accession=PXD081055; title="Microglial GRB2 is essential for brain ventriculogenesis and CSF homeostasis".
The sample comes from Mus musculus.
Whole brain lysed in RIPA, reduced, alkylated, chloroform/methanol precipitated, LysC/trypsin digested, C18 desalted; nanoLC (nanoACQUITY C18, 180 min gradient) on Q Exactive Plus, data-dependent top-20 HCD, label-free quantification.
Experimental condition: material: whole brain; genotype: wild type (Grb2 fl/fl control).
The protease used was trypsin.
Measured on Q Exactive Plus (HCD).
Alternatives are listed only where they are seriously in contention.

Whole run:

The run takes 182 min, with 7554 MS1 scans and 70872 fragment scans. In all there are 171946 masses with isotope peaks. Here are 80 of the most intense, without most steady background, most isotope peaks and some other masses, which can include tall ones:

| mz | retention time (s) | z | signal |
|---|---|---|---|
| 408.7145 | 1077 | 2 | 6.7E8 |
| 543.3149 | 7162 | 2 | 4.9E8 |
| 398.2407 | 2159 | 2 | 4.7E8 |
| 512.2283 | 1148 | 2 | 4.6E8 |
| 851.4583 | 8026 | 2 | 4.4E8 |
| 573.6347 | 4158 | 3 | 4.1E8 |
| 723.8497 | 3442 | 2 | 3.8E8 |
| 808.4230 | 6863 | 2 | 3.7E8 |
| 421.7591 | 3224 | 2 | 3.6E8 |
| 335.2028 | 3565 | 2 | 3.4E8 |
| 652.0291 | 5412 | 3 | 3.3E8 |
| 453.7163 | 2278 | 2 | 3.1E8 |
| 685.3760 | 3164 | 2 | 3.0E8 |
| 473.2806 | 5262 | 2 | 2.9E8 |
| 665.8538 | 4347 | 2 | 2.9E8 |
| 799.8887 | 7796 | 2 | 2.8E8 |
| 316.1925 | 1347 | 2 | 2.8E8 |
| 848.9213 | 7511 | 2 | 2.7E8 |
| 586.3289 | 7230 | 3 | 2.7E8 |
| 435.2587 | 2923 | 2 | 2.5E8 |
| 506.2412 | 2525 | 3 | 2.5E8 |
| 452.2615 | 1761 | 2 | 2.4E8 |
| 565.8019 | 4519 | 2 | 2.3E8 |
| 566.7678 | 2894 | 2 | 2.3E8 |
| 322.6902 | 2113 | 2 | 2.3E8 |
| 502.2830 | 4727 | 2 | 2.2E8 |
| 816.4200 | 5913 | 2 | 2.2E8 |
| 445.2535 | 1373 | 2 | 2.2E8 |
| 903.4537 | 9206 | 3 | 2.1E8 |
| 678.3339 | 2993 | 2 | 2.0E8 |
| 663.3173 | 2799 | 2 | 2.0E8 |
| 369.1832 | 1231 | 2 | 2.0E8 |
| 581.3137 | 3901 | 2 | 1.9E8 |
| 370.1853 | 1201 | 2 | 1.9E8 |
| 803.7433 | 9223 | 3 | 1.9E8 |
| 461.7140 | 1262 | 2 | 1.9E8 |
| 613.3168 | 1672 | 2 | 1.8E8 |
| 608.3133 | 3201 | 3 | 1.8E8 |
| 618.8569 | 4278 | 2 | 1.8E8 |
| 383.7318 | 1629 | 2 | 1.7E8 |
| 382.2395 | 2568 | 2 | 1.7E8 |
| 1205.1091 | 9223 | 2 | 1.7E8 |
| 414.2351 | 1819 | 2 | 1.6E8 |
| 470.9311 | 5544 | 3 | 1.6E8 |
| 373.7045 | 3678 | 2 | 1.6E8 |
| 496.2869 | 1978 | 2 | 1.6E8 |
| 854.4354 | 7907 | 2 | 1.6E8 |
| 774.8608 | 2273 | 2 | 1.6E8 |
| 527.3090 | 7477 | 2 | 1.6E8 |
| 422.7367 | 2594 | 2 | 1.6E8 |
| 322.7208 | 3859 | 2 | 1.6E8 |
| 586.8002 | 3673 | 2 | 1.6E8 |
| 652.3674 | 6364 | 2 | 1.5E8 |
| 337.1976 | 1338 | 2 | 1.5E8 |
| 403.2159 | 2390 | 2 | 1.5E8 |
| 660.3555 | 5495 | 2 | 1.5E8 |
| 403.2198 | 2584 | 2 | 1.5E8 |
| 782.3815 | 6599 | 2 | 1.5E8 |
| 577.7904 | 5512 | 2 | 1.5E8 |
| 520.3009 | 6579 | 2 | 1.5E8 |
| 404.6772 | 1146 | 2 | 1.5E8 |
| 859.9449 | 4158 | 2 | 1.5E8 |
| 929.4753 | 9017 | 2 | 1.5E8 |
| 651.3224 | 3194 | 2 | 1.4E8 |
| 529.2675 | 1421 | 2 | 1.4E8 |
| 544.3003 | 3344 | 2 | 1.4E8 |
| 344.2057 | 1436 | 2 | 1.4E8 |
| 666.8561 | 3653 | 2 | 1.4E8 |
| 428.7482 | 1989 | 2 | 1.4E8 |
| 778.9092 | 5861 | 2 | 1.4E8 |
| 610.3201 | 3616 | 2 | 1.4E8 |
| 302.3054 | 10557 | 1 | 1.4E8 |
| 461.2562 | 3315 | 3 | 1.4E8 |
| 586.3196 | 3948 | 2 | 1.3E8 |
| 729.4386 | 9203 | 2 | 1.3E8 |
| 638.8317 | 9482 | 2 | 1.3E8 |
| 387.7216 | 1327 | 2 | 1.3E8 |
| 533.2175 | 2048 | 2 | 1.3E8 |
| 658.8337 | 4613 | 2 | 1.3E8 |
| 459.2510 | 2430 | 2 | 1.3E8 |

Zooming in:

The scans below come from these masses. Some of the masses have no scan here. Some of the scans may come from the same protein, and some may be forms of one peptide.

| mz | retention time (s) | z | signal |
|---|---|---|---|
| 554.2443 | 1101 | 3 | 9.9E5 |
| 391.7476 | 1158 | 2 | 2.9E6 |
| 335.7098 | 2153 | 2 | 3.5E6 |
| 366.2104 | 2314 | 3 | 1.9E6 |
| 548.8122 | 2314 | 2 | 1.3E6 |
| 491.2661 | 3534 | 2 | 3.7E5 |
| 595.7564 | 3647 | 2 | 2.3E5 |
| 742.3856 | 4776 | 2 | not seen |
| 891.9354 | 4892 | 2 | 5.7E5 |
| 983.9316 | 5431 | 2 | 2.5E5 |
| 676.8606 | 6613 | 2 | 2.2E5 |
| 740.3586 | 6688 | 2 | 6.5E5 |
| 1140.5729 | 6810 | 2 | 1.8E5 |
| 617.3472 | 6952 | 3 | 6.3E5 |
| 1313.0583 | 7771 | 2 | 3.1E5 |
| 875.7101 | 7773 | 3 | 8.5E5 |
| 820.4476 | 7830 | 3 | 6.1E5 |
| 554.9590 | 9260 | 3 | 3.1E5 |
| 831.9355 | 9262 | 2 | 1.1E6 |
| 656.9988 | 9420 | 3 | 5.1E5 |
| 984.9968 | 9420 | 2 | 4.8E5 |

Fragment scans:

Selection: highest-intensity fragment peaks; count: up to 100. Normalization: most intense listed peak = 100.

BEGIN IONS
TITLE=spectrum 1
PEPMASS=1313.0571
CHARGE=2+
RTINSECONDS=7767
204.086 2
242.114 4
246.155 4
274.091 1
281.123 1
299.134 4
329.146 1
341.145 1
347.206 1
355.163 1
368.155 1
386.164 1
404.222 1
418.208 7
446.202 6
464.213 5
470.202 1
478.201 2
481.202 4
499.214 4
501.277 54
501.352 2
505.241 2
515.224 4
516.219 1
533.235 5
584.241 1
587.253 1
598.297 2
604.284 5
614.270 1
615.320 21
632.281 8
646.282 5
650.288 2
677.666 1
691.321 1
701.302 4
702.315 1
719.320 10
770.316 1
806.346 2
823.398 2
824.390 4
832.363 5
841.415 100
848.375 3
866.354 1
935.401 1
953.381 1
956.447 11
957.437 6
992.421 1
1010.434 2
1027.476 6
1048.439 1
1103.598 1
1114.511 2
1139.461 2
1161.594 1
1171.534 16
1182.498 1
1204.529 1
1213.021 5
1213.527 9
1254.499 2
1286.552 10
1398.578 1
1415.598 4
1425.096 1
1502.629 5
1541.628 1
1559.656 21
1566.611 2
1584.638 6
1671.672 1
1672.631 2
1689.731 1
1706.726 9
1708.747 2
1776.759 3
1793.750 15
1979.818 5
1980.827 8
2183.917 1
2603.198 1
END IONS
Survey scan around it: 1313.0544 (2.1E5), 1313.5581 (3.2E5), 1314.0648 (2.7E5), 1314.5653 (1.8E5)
Suggested sequence: [Acetyl]-ASPGSGFWSFGSEDGSADPENPGTAR
Probability correct: 99%
Runners-up: none in contention
Fragment ions: 242.114 int. SPG | 246.155 y2 | 299.134 int. PGSG | 329.146 int. SPGS | 341.145 int. PEN | 347.206 y3 | 355.163 b4 | 404.222 y4 | 446.202 int. PGSGF | 481.202 b6-H2O | 499.214 b6 | 501.277 y5 | 598.297 y6-NH3 | 615.320 y6 | 632.281 int. PGSGFW | 646.282 b7 | 823.398 y8-H2O | 824.390 y8-NH3 | 832.363 b8 | 841.415 y8 | 956.447 y9 | 1027.476 y10 | 1048.439 b10-H2O | 1114.511 y11 | 1171.534 y12 | 1213.021 y24++ | 1213.527 y24++ isotope | 1286.552 y13 | 1398.578 y14-NH3 | 1415.598 y14 | 1502.629 y15 | 1541.628 y16-H2O | 1559.656 y16 | 1706.726 y17 | 1793.750 y18 | 1979.818 y19 | 1980.827 y19 isotope | 2183.917 y21

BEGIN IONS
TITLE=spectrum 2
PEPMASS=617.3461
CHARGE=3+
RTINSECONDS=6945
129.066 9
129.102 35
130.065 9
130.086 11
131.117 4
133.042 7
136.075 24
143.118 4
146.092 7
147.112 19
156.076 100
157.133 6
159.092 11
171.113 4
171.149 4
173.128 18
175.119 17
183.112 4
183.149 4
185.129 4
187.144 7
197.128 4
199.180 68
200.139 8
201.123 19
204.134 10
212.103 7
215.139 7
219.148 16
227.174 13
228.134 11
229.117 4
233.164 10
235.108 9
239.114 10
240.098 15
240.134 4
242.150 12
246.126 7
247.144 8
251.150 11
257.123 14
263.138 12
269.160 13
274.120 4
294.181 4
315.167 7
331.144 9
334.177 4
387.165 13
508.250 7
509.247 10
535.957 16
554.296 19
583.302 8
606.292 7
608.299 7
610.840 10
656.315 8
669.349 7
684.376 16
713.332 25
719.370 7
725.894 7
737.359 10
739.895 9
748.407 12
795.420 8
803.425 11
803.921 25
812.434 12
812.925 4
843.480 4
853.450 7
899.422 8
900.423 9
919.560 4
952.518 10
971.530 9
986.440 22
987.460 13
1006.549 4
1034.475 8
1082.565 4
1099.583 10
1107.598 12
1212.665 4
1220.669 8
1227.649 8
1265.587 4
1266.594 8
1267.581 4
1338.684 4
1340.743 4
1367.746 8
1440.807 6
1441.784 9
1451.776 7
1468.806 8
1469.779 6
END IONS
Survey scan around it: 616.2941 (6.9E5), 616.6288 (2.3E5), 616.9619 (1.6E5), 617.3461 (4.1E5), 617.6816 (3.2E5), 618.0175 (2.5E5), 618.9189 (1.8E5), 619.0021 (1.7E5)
Suggested sequence: LIQQFLTLRPDQQLH
Probability correct: 99%
Runners-up: none in contention
Fragment ions: 156.076 y1 | 199.180 a2 | 227.174 b2 | 251.150 y2-H2O | 263.138 y4++ | 269.160 y2 | 508.250 y4-NH3 | 554.296 y9++ | 610.840 y10++ | 684.376 y11++ | 737.359 y6 | 739.895 y12-NH3++ | 748.407 y12++ | 803.425 y13-H2O++ | 803.921 y13-NH3++ | 812.434 y13++ | 1006.549 y8 | 1107.598 y9 | 1220.669 y10 | 1367.746 y11

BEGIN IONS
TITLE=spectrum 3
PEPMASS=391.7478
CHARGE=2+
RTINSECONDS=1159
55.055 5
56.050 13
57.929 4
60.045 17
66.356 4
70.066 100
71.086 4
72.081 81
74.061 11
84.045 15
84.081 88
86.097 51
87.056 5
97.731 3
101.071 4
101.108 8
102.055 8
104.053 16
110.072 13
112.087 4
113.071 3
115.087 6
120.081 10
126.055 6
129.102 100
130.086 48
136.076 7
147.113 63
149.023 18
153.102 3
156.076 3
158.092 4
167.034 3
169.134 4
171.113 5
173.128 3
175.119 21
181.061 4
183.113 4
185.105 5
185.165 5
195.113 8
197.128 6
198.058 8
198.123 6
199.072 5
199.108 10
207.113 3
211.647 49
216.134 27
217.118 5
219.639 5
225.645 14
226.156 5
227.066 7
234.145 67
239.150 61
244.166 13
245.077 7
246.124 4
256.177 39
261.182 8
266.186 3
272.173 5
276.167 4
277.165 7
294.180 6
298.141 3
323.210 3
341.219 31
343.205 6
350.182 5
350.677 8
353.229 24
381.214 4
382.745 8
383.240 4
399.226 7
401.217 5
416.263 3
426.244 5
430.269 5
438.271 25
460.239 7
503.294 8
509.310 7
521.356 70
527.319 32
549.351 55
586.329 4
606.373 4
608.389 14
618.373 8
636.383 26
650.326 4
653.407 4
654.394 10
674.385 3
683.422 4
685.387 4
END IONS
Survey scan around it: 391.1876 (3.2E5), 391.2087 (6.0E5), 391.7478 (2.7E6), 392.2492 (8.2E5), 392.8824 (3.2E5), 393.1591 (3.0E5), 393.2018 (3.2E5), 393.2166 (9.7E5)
Suggested sequence: VRPPVSK
Probability correct: 99%
Runners-up: none in contention
Fragment ions: 60.045 imm(S) | 70.066 imm(P) | 72.081 imm(V) | 84.081 imm(K-NH3) | 101.108 imm(K) | 112.087 imm(R-NH3) | 129.102 y1-H2O | 130.086 y1-NH3 | 147.113 y1 | 169.134 int. PV-CO | 195.113 int. PP | 197.128 int. PV | 216.134 y2-H2O | 217.118 y2-NH3 | 225.645 b4++ | 234.145 y2 | 239.150 b2-NH3 | 256.177 b2 | 294.180 int. PPV | 353.229 b3 | 381.214 int. PPVS | 382.745 parent-H2O++ | 430.269 y4 | 509.310 y5-H2O | 521.356 a5 | 527.319 y5 | 549.351 b5 | 608.389 a6 | 618.373 b6-H2O | 636.383 b6 | 683.422 y6

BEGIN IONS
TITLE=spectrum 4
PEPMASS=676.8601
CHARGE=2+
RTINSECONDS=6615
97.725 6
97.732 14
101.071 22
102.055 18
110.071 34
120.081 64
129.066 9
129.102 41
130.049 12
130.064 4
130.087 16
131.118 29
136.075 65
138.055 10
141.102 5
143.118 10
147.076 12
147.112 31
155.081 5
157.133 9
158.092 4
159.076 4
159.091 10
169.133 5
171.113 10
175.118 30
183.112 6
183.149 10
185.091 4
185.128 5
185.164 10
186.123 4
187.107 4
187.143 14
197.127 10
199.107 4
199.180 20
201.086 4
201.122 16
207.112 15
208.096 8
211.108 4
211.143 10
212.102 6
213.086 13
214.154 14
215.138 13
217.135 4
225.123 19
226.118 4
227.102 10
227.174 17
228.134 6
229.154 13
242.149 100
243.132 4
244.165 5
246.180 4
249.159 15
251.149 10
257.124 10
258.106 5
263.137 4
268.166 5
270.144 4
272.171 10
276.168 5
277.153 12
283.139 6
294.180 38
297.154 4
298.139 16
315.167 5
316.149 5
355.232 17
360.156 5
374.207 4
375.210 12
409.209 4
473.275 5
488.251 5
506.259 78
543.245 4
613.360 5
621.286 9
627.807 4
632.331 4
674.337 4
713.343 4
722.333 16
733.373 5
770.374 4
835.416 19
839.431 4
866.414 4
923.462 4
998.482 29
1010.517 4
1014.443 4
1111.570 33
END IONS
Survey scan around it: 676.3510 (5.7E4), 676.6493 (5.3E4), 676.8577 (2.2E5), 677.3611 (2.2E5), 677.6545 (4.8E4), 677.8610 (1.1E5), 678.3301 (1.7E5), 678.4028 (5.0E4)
Suggested sequence: IQIYLTDPDFK
Probability correct: 99%
Runners-up: none in contention
Fragment ions: 101.071 imm(Q) | 120.081 imm(F) | 129.102 y1-H2O | 130.087 y1-NH3 | 136.075 imm(Y) | 147.112 y1 | 185.091 int. DP-CO | 187.143 int. LT-CO | 197.127 int. LT-H2O | 213.086 int. DP | 214.154 a2 | 215.138 int. LT | 225.123 b2-NH3 | 242.149 b2 | 276.168 y2-H2O | 277.153 y2-NH3 | 294.180 y2 | 355.232 b3 | 360.156 int. PDF | 409.209 y3 | 488.251 y4-H2O | 506.259 y4 | 621.286 y5 | 722.333 y6 | 835.416 y7 | 998.482 y8 | 1111.570 y9

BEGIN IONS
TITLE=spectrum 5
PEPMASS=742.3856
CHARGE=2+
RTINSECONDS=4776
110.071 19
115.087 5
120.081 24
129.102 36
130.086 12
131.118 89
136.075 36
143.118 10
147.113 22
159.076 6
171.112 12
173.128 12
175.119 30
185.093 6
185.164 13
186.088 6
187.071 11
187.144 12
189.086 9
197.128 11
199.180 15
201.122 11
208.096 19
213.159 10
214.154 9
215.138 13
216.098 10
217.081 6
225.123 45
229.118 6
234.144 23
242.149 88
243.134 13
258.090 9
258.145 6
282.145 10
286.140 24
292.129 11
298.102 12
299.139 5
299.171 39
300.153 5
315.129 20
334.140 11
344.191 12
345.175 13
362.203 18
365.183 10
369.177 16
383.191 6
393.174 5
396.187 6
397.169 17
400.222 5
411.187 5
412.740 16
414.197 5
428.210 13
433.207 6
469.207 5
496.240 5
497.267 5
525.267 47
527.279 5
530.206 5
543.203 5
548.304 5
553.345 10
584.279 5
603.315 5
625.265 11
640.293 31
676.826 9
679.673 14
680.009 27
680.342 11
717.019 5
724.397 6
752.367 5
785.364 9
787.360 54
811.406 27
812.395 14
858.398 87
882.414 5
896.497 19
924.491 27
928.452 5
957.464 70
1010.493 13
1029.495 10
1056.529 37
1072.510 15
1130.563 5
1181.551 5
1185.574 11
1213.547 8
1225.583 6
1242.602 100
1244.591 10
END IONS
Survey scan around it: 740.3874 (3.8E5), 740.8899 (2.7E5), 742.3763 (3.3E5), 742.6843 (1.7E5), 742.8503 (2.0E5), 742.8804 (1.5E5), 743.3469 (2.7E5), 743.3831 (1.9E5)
Suggested sequence: LQGLSSLTYASESK
Probability correct: 90%
Runners-up: none in contention
Fragment ions: 129.102 y1-H2O | 130.086 y1-NH3 | 136.075 imm(Y) | 147.113 y1 | 214.154 a2 | 225.123 b2-NH3 | 234.144 y2 | 242.149 b2 | 258.145 int. GLS | 282.145 b3-NH3 | 299.171 b3 | 345.175 y3-H2O | 785.364 y7 | 1072.510 y10 | 1225.583 y12-NH3

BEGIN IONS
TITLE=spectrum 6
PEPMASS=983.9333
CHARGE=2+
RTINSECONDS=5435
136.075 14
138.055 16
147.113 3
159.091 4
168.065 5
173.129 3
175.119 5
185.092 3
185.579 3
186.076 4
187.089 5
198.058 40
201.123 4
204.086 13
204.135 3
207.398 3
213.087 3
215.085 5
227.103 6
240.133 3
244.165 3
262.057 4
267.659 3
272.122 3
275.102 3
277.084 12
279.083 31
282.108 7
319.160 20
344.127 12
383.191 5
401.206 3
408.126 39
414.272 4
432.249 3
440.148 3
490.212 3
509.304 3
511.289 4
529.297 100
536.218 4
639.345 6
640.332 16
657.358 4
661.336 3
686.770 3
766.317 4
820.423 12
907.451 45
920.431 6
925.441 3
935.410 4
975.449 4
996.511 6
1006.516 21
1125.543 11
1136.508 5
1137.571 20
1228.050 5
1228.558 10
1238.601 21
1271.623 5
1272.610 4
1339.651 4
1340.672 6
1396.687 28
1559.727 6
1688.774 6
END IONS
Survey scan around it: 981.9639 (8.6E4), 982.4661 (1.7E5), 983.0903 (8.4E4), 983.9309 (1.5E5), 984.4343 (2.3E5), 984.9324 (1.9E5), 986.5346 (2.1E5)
Suggested sequence: MM[Oxidation]EYGTTMVSYQPLGDK
Probability correct: 80%
Runners-up: M[Oxidation]MEYGTTMVSYQPLGDK, 20%
The site of the modification is ambiguous.
Fragment ions (top candidate): 136.075 imm(Y) | 147.113 y1 | 215.085 b2-CH4SO | 277.084 int. M[Oxidation]E | 279.083 b2 | 319.160 y3 | 344.127 b3-CH4SO | 383.191 int. PLGD | 408.126 b3 | 432.249 y4 | 440.148 int. M[Oxidation]EY | 511.289 y5-H2O | 529.297 y5 | 639.345 y6-H2O | 640.332 y6-NH3 | 657.358 y6 | 661.336 y12-H2O++ | 820.423 y7 | 907.451 y8 | 1006.516 y9 | 1137.571 y10 | 1238.601 y11 | 1339.651 y12 | 1396.687 y13 | 1559.727 y14 | 1688.774 y15

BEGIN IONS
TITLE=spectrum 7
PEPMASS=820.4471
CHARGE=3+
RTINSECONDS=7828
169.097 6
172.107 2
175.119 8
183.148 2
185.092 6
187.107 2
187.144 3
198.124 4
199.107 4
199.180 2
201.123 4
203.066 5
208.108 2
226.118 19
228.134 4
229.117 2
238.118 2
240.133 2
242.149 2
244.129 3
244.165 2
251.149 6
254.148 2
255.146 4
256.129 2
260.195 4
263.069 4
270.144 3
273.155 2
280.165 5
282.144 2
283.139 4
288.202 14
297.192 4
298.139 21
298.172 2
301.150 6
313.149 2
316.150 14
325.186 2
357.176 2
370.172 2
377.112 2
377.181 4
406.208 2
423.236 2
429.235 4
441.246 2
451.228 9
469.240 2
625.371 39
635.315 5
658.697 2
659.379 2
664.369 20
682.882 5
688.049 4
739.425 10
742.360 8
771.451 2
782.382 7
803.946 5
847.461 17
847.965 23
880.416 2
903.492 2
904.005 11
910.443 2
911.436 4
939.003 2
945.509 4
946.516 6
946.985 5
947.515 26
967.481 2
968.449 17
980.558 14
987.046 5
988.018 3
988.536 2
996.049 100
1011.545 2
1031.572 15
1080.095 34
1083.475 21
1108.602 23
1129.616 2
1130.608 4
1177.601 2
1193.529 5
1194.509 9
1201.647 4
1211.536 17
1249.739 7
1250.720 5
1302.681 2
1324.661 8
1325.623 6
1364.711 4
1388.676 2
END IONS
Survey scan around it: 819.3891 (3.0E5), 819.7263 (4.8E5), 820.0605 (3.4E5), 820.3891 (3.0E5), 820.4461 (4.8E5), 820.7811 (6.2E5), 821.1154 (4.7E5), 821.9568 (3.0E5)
Suggested sequence: GSVGPAPSLSELDLRPPSPINLSR
Probability correct: 99%
Runners-up: none in contention
Fragment ions: 169.097 int. PA | 175.119 y1 | 185.092 int. PS | 187.107 int. SV | 201.123 int. SL | 226.118 b3-H2O | 228.134 int. IN | 229.117 int. LD | 238.118 int. APS-H2O | 244.129 b3 | 254.148 int. VGP | 256.129 int. APS | 273.155 a4 | 282.144 int. PPS | 283.139 b4-H2O | 301.150 b4 | 325.186 int. PIN | 441.246 a6 | 451.228 b6-H2O | 469.240 b6 | 625.371 y11++ | 635.315 b8-H2O | 682.882 y12++ | 739.425 y13++ | 803.946 y14++ | 847.461 y15++ | 847.965 y15++ isotope | 904.005 y16++ | 939.003 y17-NH3++ | 947.515 y17++ | 980.558 y9 | 987.046 y18-H2O++ | 996.049 y18++ | 1031.572 y19++ | 1080.095 y20++ | 1108.602 y21++ | 1201.647 y23++ | 1249.739 y11

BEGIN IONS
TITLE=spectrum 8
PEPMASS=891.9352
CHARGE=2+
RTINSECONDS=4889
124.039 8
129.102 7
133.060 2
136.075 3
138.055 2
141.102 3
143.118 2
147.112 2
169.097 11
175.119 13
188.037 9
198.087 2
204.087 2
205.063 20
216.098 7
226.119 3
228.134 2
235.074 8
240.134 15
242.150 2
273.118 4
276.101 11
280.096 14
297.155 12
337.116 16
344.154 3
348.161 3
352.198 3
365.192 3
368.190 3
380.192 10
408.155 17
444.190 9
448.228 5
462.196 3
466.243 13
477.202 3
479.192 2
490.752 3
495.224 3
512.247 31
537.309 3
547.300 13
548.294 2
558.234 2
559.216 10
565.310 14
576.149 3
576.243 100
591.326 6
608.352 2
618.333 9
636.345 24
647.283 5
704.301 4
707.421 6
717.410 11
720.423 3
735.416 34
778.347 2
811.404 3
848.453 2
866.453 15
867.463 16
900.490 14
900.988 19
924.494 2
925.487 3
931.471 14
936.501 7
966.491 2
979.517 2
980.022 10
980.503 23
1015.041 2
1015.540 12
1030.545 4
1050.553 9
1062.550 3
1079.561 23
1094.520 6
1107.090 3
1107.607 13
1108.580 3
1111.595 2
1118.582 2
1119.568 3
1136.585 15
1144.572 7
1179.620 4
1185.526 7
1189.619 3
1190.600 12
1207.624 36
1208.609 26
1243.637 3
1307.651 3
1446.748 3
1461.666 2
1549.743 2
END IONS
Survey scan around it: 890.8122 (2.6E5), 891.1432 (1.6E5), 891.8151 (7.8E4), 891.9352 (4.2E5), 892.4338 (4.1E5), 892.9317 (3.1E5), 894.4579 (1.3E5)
Suggested sequence: GGLHTVAVMNVGAPAAGM[Oxidation]N
Probability correct: 99%
Runners-up: none in contention
Fragment ions: 133.060 y1 | 141.102 int. AP-CO | 169.097 int. AP | 205.063 int. GM[Oxidation] | 216.098 y2-CH4SO | 226.119 int. GAP | 228.134 b3 | 240.134 int. APA | 273.118 y3-CH4SO | 276.101 int. AGM[Oxidation] | 280.096 y2 | 297.155 int. GAPA | 337.116 y3 | 344.154 y4-CH4SO | 352.198 int. LHT | 365.192 b4 | 408.155 y4 | 444.190 int. PAAGM[Oxidation] | 448.228 b5-H2O | 466.243 b5 | 479.192 y5 | 490.752 b10++ | 512.247 y6-CH4SO | 547.300 b6-H2O | 559.216 y6-NH3 | 565.310 b6 | 576.243 y6 | 608.352 a7 | 618.333 b7-H2O | 636.345 b7 | 647.283 y7 | 704.301 y8 | 707.421 a8 | 735.416 b8 | 866.453 b9 | 867.463 b9 isotope | 980.503 b10 | 1079.561 b11 | 1118.582 b12-H2O | 1119.568 b12-NH3 | 1136.585 b12 | 1179.620 a13 | 1189.619 b13-H2O | 1190.600 b13-NH3 | 1207.624 b13 | 1446.748 b16

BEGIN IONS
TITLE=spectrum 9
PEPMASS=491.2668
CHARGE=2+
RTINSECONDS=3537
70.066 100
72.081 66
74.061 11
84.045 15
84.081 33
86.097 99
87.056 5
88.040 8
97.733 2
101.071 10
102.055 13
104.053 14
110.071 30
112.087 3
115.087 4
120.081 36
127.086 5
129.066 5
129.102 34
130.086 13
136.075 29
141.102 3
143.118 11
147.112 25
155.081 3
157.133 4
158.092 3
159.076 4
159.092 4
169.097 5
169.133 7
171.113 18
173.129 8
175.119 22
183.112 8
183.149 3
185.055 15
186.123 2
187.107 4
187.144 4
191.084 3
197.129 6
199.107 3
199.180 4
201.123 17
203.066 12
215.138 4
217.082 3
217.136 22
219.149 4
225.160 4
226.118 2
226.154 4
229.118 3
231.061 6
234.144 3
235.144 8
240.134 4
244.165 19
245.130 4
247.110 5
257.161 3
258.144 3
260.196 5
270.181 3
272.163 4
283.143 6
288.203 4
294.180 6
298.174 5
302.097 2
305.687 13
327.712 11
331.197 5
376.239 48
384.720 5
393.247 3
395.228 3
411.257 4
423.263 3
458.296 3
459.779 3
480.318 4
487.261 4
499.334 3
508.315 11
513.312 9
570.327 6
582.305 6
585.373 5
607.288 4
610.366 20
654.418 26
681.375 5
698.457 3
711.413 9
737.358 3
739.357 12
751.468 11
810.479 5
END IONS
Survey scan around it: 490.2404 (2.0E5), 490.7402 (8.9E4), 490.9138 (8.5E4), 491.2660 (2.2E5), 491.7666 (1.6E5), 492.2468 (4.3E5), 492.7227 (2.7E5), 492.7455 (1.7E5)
Suggested sequence: DDPPVTLPK
Probability correct: 95%
Runners-up: none in contention
Fragment ions: 70.066 imm(P) | 72.081 imm(V) | 74.061 imm(T) | 84.081 imm(K-NH3) | 86.097 imm(L/I) | 88.040 a1 | 129.102 y1-H2O | 130.086 y1-NH3 | 147.112 y1 | 169.133 int. PV-CO | 173.129 int. VT-CO | 183.112 int. VT-H2O | 187.144 int. TL-CO | 197.129 int. PV | 201.123 int. VT | 203.066 a2 | 215.138 int. TL | 226.154 y2-H2O | 231.061 b2 | 244.165 y2 | 270.181 y5-H2O++ | 294.180 int. PPV | 298.174 int. PVT | 327.712 y6++ | 376.239 y7++ | 395.228 int. PPVT | 411.257 int. PVTL | 458.296 y4 | 508.315 int. PPVTL | 654.418 y6 | 751.468 y7

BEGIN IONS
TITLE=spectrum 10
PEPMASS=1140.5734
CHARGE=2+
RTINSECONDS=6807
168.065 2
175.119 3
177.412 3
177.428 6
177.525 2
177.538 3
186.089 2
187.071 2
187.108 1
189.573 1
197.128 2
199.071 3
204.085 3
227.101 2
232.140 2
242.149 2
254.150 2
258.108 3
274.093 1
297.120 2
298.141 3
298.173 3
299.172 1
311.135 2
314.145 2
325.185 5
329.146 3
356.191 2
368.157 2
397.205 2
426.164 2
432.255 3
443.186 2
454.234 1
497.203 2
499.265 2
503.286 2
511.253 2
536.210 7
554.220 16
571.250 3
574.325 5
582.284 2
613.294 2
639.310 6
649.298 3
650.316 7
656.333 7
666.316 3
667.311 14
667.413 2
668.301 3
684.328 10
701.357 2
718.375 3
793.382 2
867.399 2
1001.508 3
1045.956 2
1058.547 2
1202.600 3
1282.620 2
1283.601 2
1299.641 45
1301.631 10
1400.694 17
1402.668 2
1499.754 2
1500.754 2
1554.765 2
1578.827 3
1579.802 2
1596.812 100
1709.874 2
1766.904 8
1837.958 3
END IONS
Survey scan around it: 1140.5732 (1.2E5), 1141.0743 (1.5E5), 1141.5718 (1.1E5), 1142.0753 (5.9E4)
Suggested sequence: NAAGEAGLPVTPGSGPWGSAASLGR
Probability correct: 99%
Runners-up: none in contention
Fragment ions: 175.119 y1 | 186.089 b2 | 187.071 int. GE | 197.128 int. PV | 232.140 y2 | 242.149 int. AGL | 258.108 int. AGE | 297.120 b4-NH3 | 298.173 int. PVT | 314.145 b4 | 329.146 int. AAGE | 426.164 b5-NH3 | 432.255 y4 | 443.186 b5 | 497.203 b6-NH3 | 503.286 y5 | 554.220 b7-NH3 | 571.250 b7 | 574.325 y6 | 650.316 y14++ | 656.333 a8 | 666.316 b8-H2O | 667.311 b8-NH3 | 684.328 b8 | 701.357 y8-NH3 | 718.375 y8 | 1001.508 y10 | 1058.547 y11 | 1202.600 y13 | 1282.620 y14-NH3 | 1299.641 y14 | 1400.694 y15 | 1499.754 y16 | 1500.754 y16 isotope | 1578.827 y17-H2O | 1579.802 y17-NH3 | 1596.812 y17 | 1709.874 y18 | 1766.904 y19 | 1837.958 y20

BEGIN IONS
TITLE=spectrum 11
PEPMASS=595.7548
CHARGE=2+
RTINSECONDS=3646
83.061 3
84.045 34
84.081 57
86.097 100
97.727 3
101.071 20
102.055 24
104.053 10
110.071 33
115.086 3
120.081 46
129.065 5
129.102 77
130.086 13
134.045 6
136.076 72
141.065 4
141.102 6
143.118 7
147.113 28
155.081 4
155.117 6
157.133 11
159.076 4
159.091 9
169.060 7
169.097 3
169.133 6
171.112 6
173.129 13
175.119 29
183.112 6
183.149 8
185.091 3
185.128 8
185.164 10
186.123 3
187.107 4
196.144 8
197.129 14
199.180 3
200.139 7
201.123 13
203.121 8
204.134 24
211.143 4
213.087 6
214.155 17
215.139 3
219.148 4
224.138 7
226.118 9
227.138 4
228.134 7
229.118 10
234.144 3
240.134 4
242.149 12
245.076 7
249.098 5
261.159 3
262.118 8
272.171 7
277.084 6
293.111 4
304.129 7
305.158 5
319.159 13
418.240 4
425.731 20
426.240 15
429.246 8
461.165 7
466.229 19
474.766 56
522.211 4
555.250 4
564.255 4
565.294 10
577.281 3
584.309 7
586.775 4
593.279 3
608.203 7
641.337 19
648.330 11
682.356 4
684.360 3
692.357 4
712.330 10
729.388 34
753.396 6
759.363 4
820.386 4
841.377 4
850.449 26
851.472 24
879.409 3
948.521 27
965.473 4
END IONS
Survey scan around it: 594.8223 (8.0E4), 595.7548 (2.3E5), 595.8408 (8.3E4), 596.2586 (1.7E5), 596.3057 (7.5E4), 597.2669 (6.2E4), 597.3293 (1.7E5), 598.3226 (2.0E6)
Suggested sequence: EGYEM[Oxidation]VFDGK
Probability correct: 98%
Runners-up: none in contention
Fragment ions: 84.045 imm(E-H2O) | 84.081 imm(K-NH3) | 102.055 a1 | 104.053 imm(M) | 120.081 imm(F) | 129.102 y1-H2O | 130.086 y1-NH3 | 136.076 imm(Y) | 147.113 y1 | 159.076 a2 | 169.060 b2-H2O | 186.123 y2-H2O | 187.107 y2-NH3 | 204.134 y2 | 319.159 y3 | 461.165 b4-H2O | 466.229 y4 | 565.294 y5 | 608.203 b5-H2O | 648.330 y6-CH4SO | 712.330 y6 | 841.377 y7

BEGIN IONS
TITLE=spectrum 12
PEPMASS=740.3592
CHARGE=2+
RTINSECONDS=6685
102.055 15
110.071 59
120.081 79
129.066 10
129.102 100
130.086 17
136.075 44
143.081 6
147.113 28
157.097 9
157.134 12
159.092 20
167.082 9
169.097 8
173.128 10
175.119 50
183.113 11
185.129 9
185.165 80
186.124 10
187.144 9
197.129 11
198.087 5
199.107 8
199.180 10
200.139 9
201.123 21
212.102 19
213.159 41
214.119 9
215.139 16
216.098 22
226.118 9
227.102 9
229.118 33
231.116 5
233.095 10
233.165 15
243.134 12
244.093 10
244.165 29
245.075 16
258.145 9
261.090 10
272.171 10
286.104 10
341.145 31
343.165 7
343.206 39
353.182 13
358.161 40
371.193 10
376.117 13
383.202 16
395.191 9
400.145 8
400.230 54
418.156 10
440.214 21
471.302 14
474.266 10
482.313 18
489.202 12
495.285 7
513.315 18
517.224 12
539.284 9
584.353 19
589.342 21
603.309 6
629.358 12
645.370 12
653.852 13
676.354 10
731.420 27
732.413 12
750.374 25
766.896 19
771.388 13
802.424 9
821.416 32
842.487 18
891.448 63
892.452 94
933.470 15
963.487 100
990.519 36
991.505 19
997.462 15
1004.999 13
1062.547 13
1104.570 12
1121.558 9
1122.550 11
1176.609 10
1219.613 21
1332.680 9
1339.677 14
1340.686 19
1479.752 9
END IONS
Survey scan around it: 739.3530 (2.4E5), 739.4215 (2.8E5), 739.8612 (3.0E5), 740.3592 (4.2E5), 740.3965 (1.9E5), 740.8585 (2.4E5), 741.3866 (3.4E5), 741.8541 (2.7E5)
Suggested sequence: DSTNVAAAFEEAVR
Probability correct: 99%
Runners-up: none in contention
Fragment ions: 102.055 imm(E) | 120.081 imm(F) | 175.119 y1 | 214.119 int. AAA | 286.104 b3-H2O | 400.145 b4-H2O | 418.156 b4 | 474.266 y4 | 517.224 b5 | 603.309 y5 | 750.374 y6 | 821.416 y7 | 892.452 y8 | 963.487 y9 | 1062.547 y10 | 1176.609 y11
Probable co-eluting peptide: IDEMVC[Carbamidomethyl]FALPQR [z=2] - 229.118 b2 | 358.161 b3 | 400.230 y3 | 489.202 b4 | 513.315 y4 | 584.353 y5 | 731.420 y6 | 891.448 y7 | 990.519 y8 | 1121.558 y9

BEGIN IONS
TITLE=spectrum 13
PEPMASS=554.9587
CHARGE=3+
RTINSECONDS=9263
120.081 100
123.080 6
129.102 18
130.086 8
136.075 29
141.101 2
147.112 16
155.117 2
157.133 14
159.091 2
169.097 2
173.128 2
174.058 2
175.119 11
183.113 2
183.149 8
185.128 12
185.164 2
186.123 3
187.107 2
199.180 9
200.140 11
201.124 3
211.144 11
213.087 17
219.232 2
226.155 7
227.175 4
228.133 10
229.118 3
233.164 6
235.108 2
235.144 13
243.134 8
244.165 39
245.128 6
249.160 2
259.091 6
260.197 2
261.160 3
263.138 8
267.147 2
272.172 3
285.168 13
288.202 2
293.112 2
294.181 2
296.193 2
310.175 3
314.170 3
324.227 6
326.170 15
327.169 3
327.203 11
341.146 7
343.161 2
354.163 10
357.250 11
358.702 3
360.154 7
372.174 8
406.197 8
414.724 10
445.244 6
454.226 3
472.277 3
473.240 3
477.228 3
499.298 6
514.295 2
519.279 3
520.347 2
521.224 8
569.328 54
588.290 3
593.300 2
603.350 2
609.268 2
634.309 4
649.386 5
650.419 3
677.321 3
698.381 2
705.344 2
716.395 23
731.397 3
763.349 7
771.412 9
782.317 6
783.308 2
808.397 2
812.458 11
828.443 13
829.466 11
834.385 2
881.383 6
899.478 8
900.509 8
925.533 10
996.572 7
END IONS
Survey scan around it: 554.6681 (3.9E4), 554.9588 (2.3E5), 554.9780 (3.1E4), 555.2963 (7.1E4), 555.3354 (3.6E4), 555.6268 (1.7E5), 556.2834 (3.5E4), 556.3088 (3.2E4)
Suggested sequence: YVEELEALFPDLPK
Probability correct: 99%
Runners-up: none in contention
Fragment ions: 120.081 imm(F) | 129.102 y1-H2O | 130.086 y1-NH3 | 136.075 imm(Y) | 147.112 y1 | 157.133 int. AL-CO | 183.149 int. LP-CO | 185.128 int. AL | 201.124 int. VE-CO | 211.144 int. LP | 213.087 int. PD | 226.155 y2-H2O | 229.118 int. VE | 233.164 int. LF-CO | 235.144 a2 | 243.134 int. EL | 244.165 y2 | 245.128 b2-H2O | 259.091 int. EE | 261.160 int. LF | 263.138 b2 | 285.168 y5++ | 314.170 int. LEA | 326.170 int. PDL | 354.163 int. EEL-H2O | 357.250 y3 | 358.702 y6++ | 360.154 int. FPD | 372.174 int. EEL | 472.277 y4 | 473.240 int. LFPD | 521.224 b4 | 569.328 y5 | 634.309 b5 | 698.381 y6-H2O | 716.395 y6 | 763.349 b6 | 812.458 y7-NH3 | 834.385 b7 | 900.509 y8

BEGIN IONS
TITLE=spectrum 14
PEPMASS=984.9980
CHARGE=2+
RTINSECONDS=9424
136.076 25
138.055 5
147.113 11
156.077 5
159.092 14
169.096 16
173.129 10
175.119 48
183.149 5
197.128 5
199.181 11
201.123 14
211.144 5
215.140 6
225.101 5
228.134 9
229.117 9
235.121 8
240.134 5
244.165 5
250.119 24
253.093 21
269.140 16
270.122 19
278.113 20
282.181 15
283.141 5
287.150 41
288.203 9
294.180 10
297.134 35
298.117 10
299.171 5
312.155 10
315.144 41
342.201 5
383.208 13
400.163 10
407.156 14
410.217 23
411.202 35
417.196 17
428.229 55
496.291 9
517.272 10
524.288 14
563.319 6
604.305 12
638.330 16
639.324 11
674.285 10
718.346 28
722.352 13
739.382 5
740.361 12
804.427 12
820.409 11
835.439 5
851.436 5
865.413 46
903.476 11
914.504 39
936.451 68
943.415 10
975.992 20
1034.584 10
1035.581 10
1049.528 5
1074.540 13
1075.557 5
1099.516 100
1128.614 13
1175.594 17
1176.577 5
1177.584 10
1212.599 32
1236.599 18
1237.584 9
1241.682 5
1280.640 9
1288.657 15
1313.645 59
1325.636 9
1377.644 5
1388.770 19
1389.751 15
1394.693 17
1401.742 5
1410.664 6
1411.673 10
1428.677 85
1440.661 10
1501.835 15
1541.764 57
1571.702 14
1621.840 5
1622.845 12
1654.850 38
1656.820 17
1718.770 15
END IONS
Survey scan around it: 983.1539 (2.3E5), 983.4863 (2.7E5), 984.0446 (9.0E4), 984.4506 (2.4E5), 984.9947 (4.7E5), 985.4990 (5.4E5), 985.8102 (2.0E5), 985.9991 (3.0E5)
Suggested sequence: QWLIDTLYAFNSGAVDR
Probability correct: 99%
Runners-up: none in contention
Fragment ions: 136.076 imm(Y) | 159.092 imm(W) | 175.119 y1 | 197.128 int. TL-H2O | 201.123 int. ID-CO | 215.140 int. TL | 228.134 int. GAV | 229.117 int. ID | 287.150 a2 | 297.134 b2-H2O | 298.117 b2-NH3 | 315.144 b2 | 342.201 int. LID | 410.217 b3-H2O | 411.202 b3-NH3 | 428.229 b3 | 517.272 y5 | 524.288 b4-NH3 | 604.305 y6 | 638.330 b5-H2O | 718.346 y7 | 739.382 b6-H2O | 740.361 b6-NH3 | 865.413 y8 | 936.451 y9 | 975.992 parent-H2O++ | 1099.516 y10 | 1212.599 y11 | 1313.645 y12 | 1410.664 y13-H2O | 1411.673 y13-H2O isotope | 1428.677 y13 | 1541.764 y14 | 1654.850 y15

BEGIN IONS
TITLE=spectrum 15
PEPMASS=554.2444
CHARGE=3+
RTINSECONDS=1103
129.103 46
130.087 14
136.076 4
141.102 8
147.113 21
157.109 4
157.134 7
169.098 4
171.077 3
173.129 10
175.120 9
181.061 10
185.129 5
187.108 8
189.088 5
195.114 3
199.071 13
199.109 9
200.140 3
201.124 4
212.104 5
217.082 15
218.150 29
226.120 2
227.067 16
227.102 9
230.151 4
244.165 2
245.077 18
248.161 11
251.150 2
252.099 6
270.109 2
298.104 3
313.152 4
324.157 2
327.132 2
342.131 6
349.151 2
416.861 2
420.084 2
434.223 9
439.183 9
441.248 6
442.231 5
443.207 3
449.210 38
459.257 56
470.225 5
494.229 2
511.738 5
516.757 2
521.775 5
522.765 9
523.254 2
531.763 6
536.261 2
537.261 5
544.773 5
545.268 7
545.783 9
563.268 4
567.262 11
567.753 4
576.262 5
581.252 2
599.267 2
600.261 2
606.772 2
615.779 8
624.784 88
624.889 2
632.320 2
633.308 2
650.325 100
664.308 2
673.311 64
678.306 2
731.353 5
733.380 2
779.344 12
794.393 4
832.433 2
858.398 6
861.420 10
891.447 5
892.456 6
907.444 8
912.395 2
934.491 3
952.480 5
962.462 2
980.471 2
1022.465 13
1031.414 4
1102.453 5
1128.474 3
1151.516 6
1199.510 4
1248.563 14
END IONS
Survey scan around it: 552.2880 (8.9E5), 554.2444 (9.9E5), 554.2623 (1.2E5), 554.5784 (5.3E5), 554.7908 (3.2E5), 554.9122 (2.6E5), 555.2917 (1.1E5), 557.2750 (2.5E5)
Suggested sequence: EDAPPEDKESESEAK
Probability correct: 99%
Runners-up: none in contention
Fragment ions: 129.103 y1-H2O | 130.087 y1-NH3 | 147.113 y1 | 200.140 y2-H2O | 201.124 y2-NH3 | 217.082 a2 | 218.150 y2 | 227.067 b2-H2O | 245.077 b2 | 298.104 b3-H2O | 324.157 int. PPE | 342.131 int. PED | 434.223 y4 | 439.183 int. PPED | 449.210 y12+++ | 470.225 int. PEDK | 511.738 y9++ | 563.268 y5 | 576.262 y10++ | 599.267 int. PEDKE | 615.779 y11-H2O++ | 624.784 y11++ | 664.308 y12-H2O++ | 673.311 y12++ | 779.344 y7 | 907.444 y8 | 1022.465 y9 | 1151.516 y10 | 1248.563 y11

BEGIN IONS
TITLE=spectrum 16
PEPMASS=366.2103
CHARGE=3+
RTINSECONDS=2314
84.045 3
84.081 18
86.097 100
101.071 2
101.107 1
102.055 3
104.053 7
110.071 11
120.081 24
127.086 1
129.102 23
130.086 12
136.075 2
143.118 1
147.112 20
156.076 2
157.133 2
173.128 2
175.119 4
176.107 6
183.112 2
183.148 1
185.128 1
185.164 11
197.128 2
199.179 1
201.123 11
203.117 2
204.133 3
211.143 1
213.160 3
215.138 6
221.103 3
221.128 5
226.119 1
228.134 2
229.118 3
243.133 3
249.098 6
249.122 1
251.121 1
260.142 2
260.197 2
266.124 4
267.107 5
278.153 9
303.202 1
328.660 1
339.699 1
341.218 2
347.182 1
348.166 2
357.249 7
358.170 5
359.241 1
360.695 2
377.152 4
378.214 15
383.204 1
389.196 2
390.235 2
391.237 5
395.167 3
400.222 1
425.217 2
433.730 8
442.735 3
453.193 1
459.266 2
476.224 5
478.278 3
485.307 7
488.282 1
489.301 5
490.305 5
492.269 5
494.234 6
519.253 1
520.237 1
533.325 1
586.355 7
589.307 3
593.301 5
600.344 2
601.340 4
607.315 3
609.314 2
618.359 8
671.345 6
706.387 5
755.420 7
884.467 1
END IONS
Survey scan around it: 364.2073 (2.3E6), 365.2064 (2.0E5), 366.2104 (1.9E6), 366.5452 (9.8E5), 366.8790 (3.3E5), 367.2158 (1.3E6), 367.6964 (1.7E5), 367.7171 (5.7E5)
Suggested sequence: IVEHQVLMK
Probability correct: 99%
Runners-up: none in contention
Fragment ions: 84.045 imm(E-H2O) | 84.081 imm(K-NH3) | 86.097 imm(L/I) | 101.071 imm(Q) | 101.107 imm(K) | 102.055 imm(E) | 104.053 imm(M) | 110.071 imm(H) | 129.102 y1-H2O | 130.086 y1-NH3 | 147.112 y1 | 185.164 a2 | 201.123 int. VE-CO | 213.160 b2 | 228.134 int. QV | 229.118 int. VE | 249.098 int. EH-H2O | 260.142 y2-H2O | 266.124 int. HQ | 267.107 int. EH | 278.153 y2 | 341.218 int. QVL | 378.214 y6++ | 391.237 y3 | 395.167 int. EHQ | 433.730 y7-H2O++ | 442.735 y7++ | 478.278 int. HQVL | 490.305 y4 | 492.269 y8++ | 494.234 int. VEHQ | 589.307 b5-H2O | 601.340 y5-NH3 | 607.315 b5 | 618.359 y5 | 706.387 b6 | 755.420 y6 | 884.467 y7

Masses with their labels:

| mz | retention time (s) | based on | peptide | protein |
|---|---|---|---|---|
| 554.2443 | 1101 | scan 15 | EDAPPEDKESESEAK | Cds2 |
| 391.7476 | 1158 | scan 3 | VRPPVSK | Pfkm |
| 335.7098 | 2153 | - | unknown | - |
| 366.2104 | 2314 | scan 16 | IVEHQVLMK | Camk4 |
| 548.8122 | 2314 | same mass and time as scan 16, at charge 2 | IVEHQVLMK | Camk4 |
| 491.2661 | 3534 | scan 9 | DDPPVTLPK | Aplp1 |
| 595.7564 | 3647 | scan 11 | EGYEM[Oxidation]VFDGK | Gad2 |
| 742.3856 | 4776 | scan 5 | LQGLSSLTYASESK | Ttc39c |
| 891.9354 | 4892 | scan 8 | GGLHTVAVMNVGAPAAGM[Oxidation]N | Pfkm |
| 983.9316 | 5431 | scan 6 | MM[Oxidation]EYGTTMVSYQPLGDK (site uncertain) | Gad2 |
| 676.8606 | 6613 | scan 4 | IQIYLTDPDFK | Ttc3 |
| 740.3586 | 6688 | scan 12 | DSTNVAAAFEEAVR | Rab9a |
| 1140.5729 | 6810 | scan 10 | NAAGEAGLPVTPGSGPWGSAASLGR | Prrt3 |
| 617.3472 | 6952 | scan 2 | LIQQFLTLRPDQQLH | Cds2 |
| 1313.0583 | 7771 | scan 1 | [Acetyl]-ASPGSGFWSFGSEDGSADPENPGTAR | Gad2 |
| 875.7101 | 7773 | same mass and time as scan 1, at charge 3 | [Acetyl]-ASPGSGFWSFGSEDGSADPENPGTAR | Gad2 |
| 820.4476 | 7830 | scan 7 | GSVGPAPSLSELDLRPPSPINLSR | Prrt3 |
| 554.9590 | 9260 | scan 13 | YVEELEALFPDLPK | Prune1 |
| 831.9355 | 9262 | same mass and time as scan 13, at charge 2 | YVEELEALFPDLPK | Prune1 |
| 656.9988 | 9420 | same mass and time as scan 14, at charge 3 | QWLIDTLYAFNSGAVDR | Psmd13 |
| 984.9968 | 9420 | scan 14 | QWLIDTLYAFNSGAVDR | Psmd13 |

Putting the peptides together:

- Scans 1, 6 and 11: 3 peptides of Glutamate decarboxylase 2 (Gad2, P48320). These scans cover residues 2-27, 489-498 and 537-553 of its 585 residues.
- Scans 2 and 15: 2 peptides of Phosphatidate cytidylyltransferase 2 (Cds2, Q99L43). These scans cover residues 11-25 and 408-422 of its 444 residues.
- Scans 3 and 8: 2 peptides of ATP-dependent 6-phosphofructokinase, muscle type (Pfkm, P47857). These scans cover residues 391-416 of its 780 residues.
- Scans 7 and 10: 2 peptides of Proline-rich transmembrane protein 3 (Prrt3, Q6PE13). These scans cover residues 747-771 and 782-805 of its 971 residues.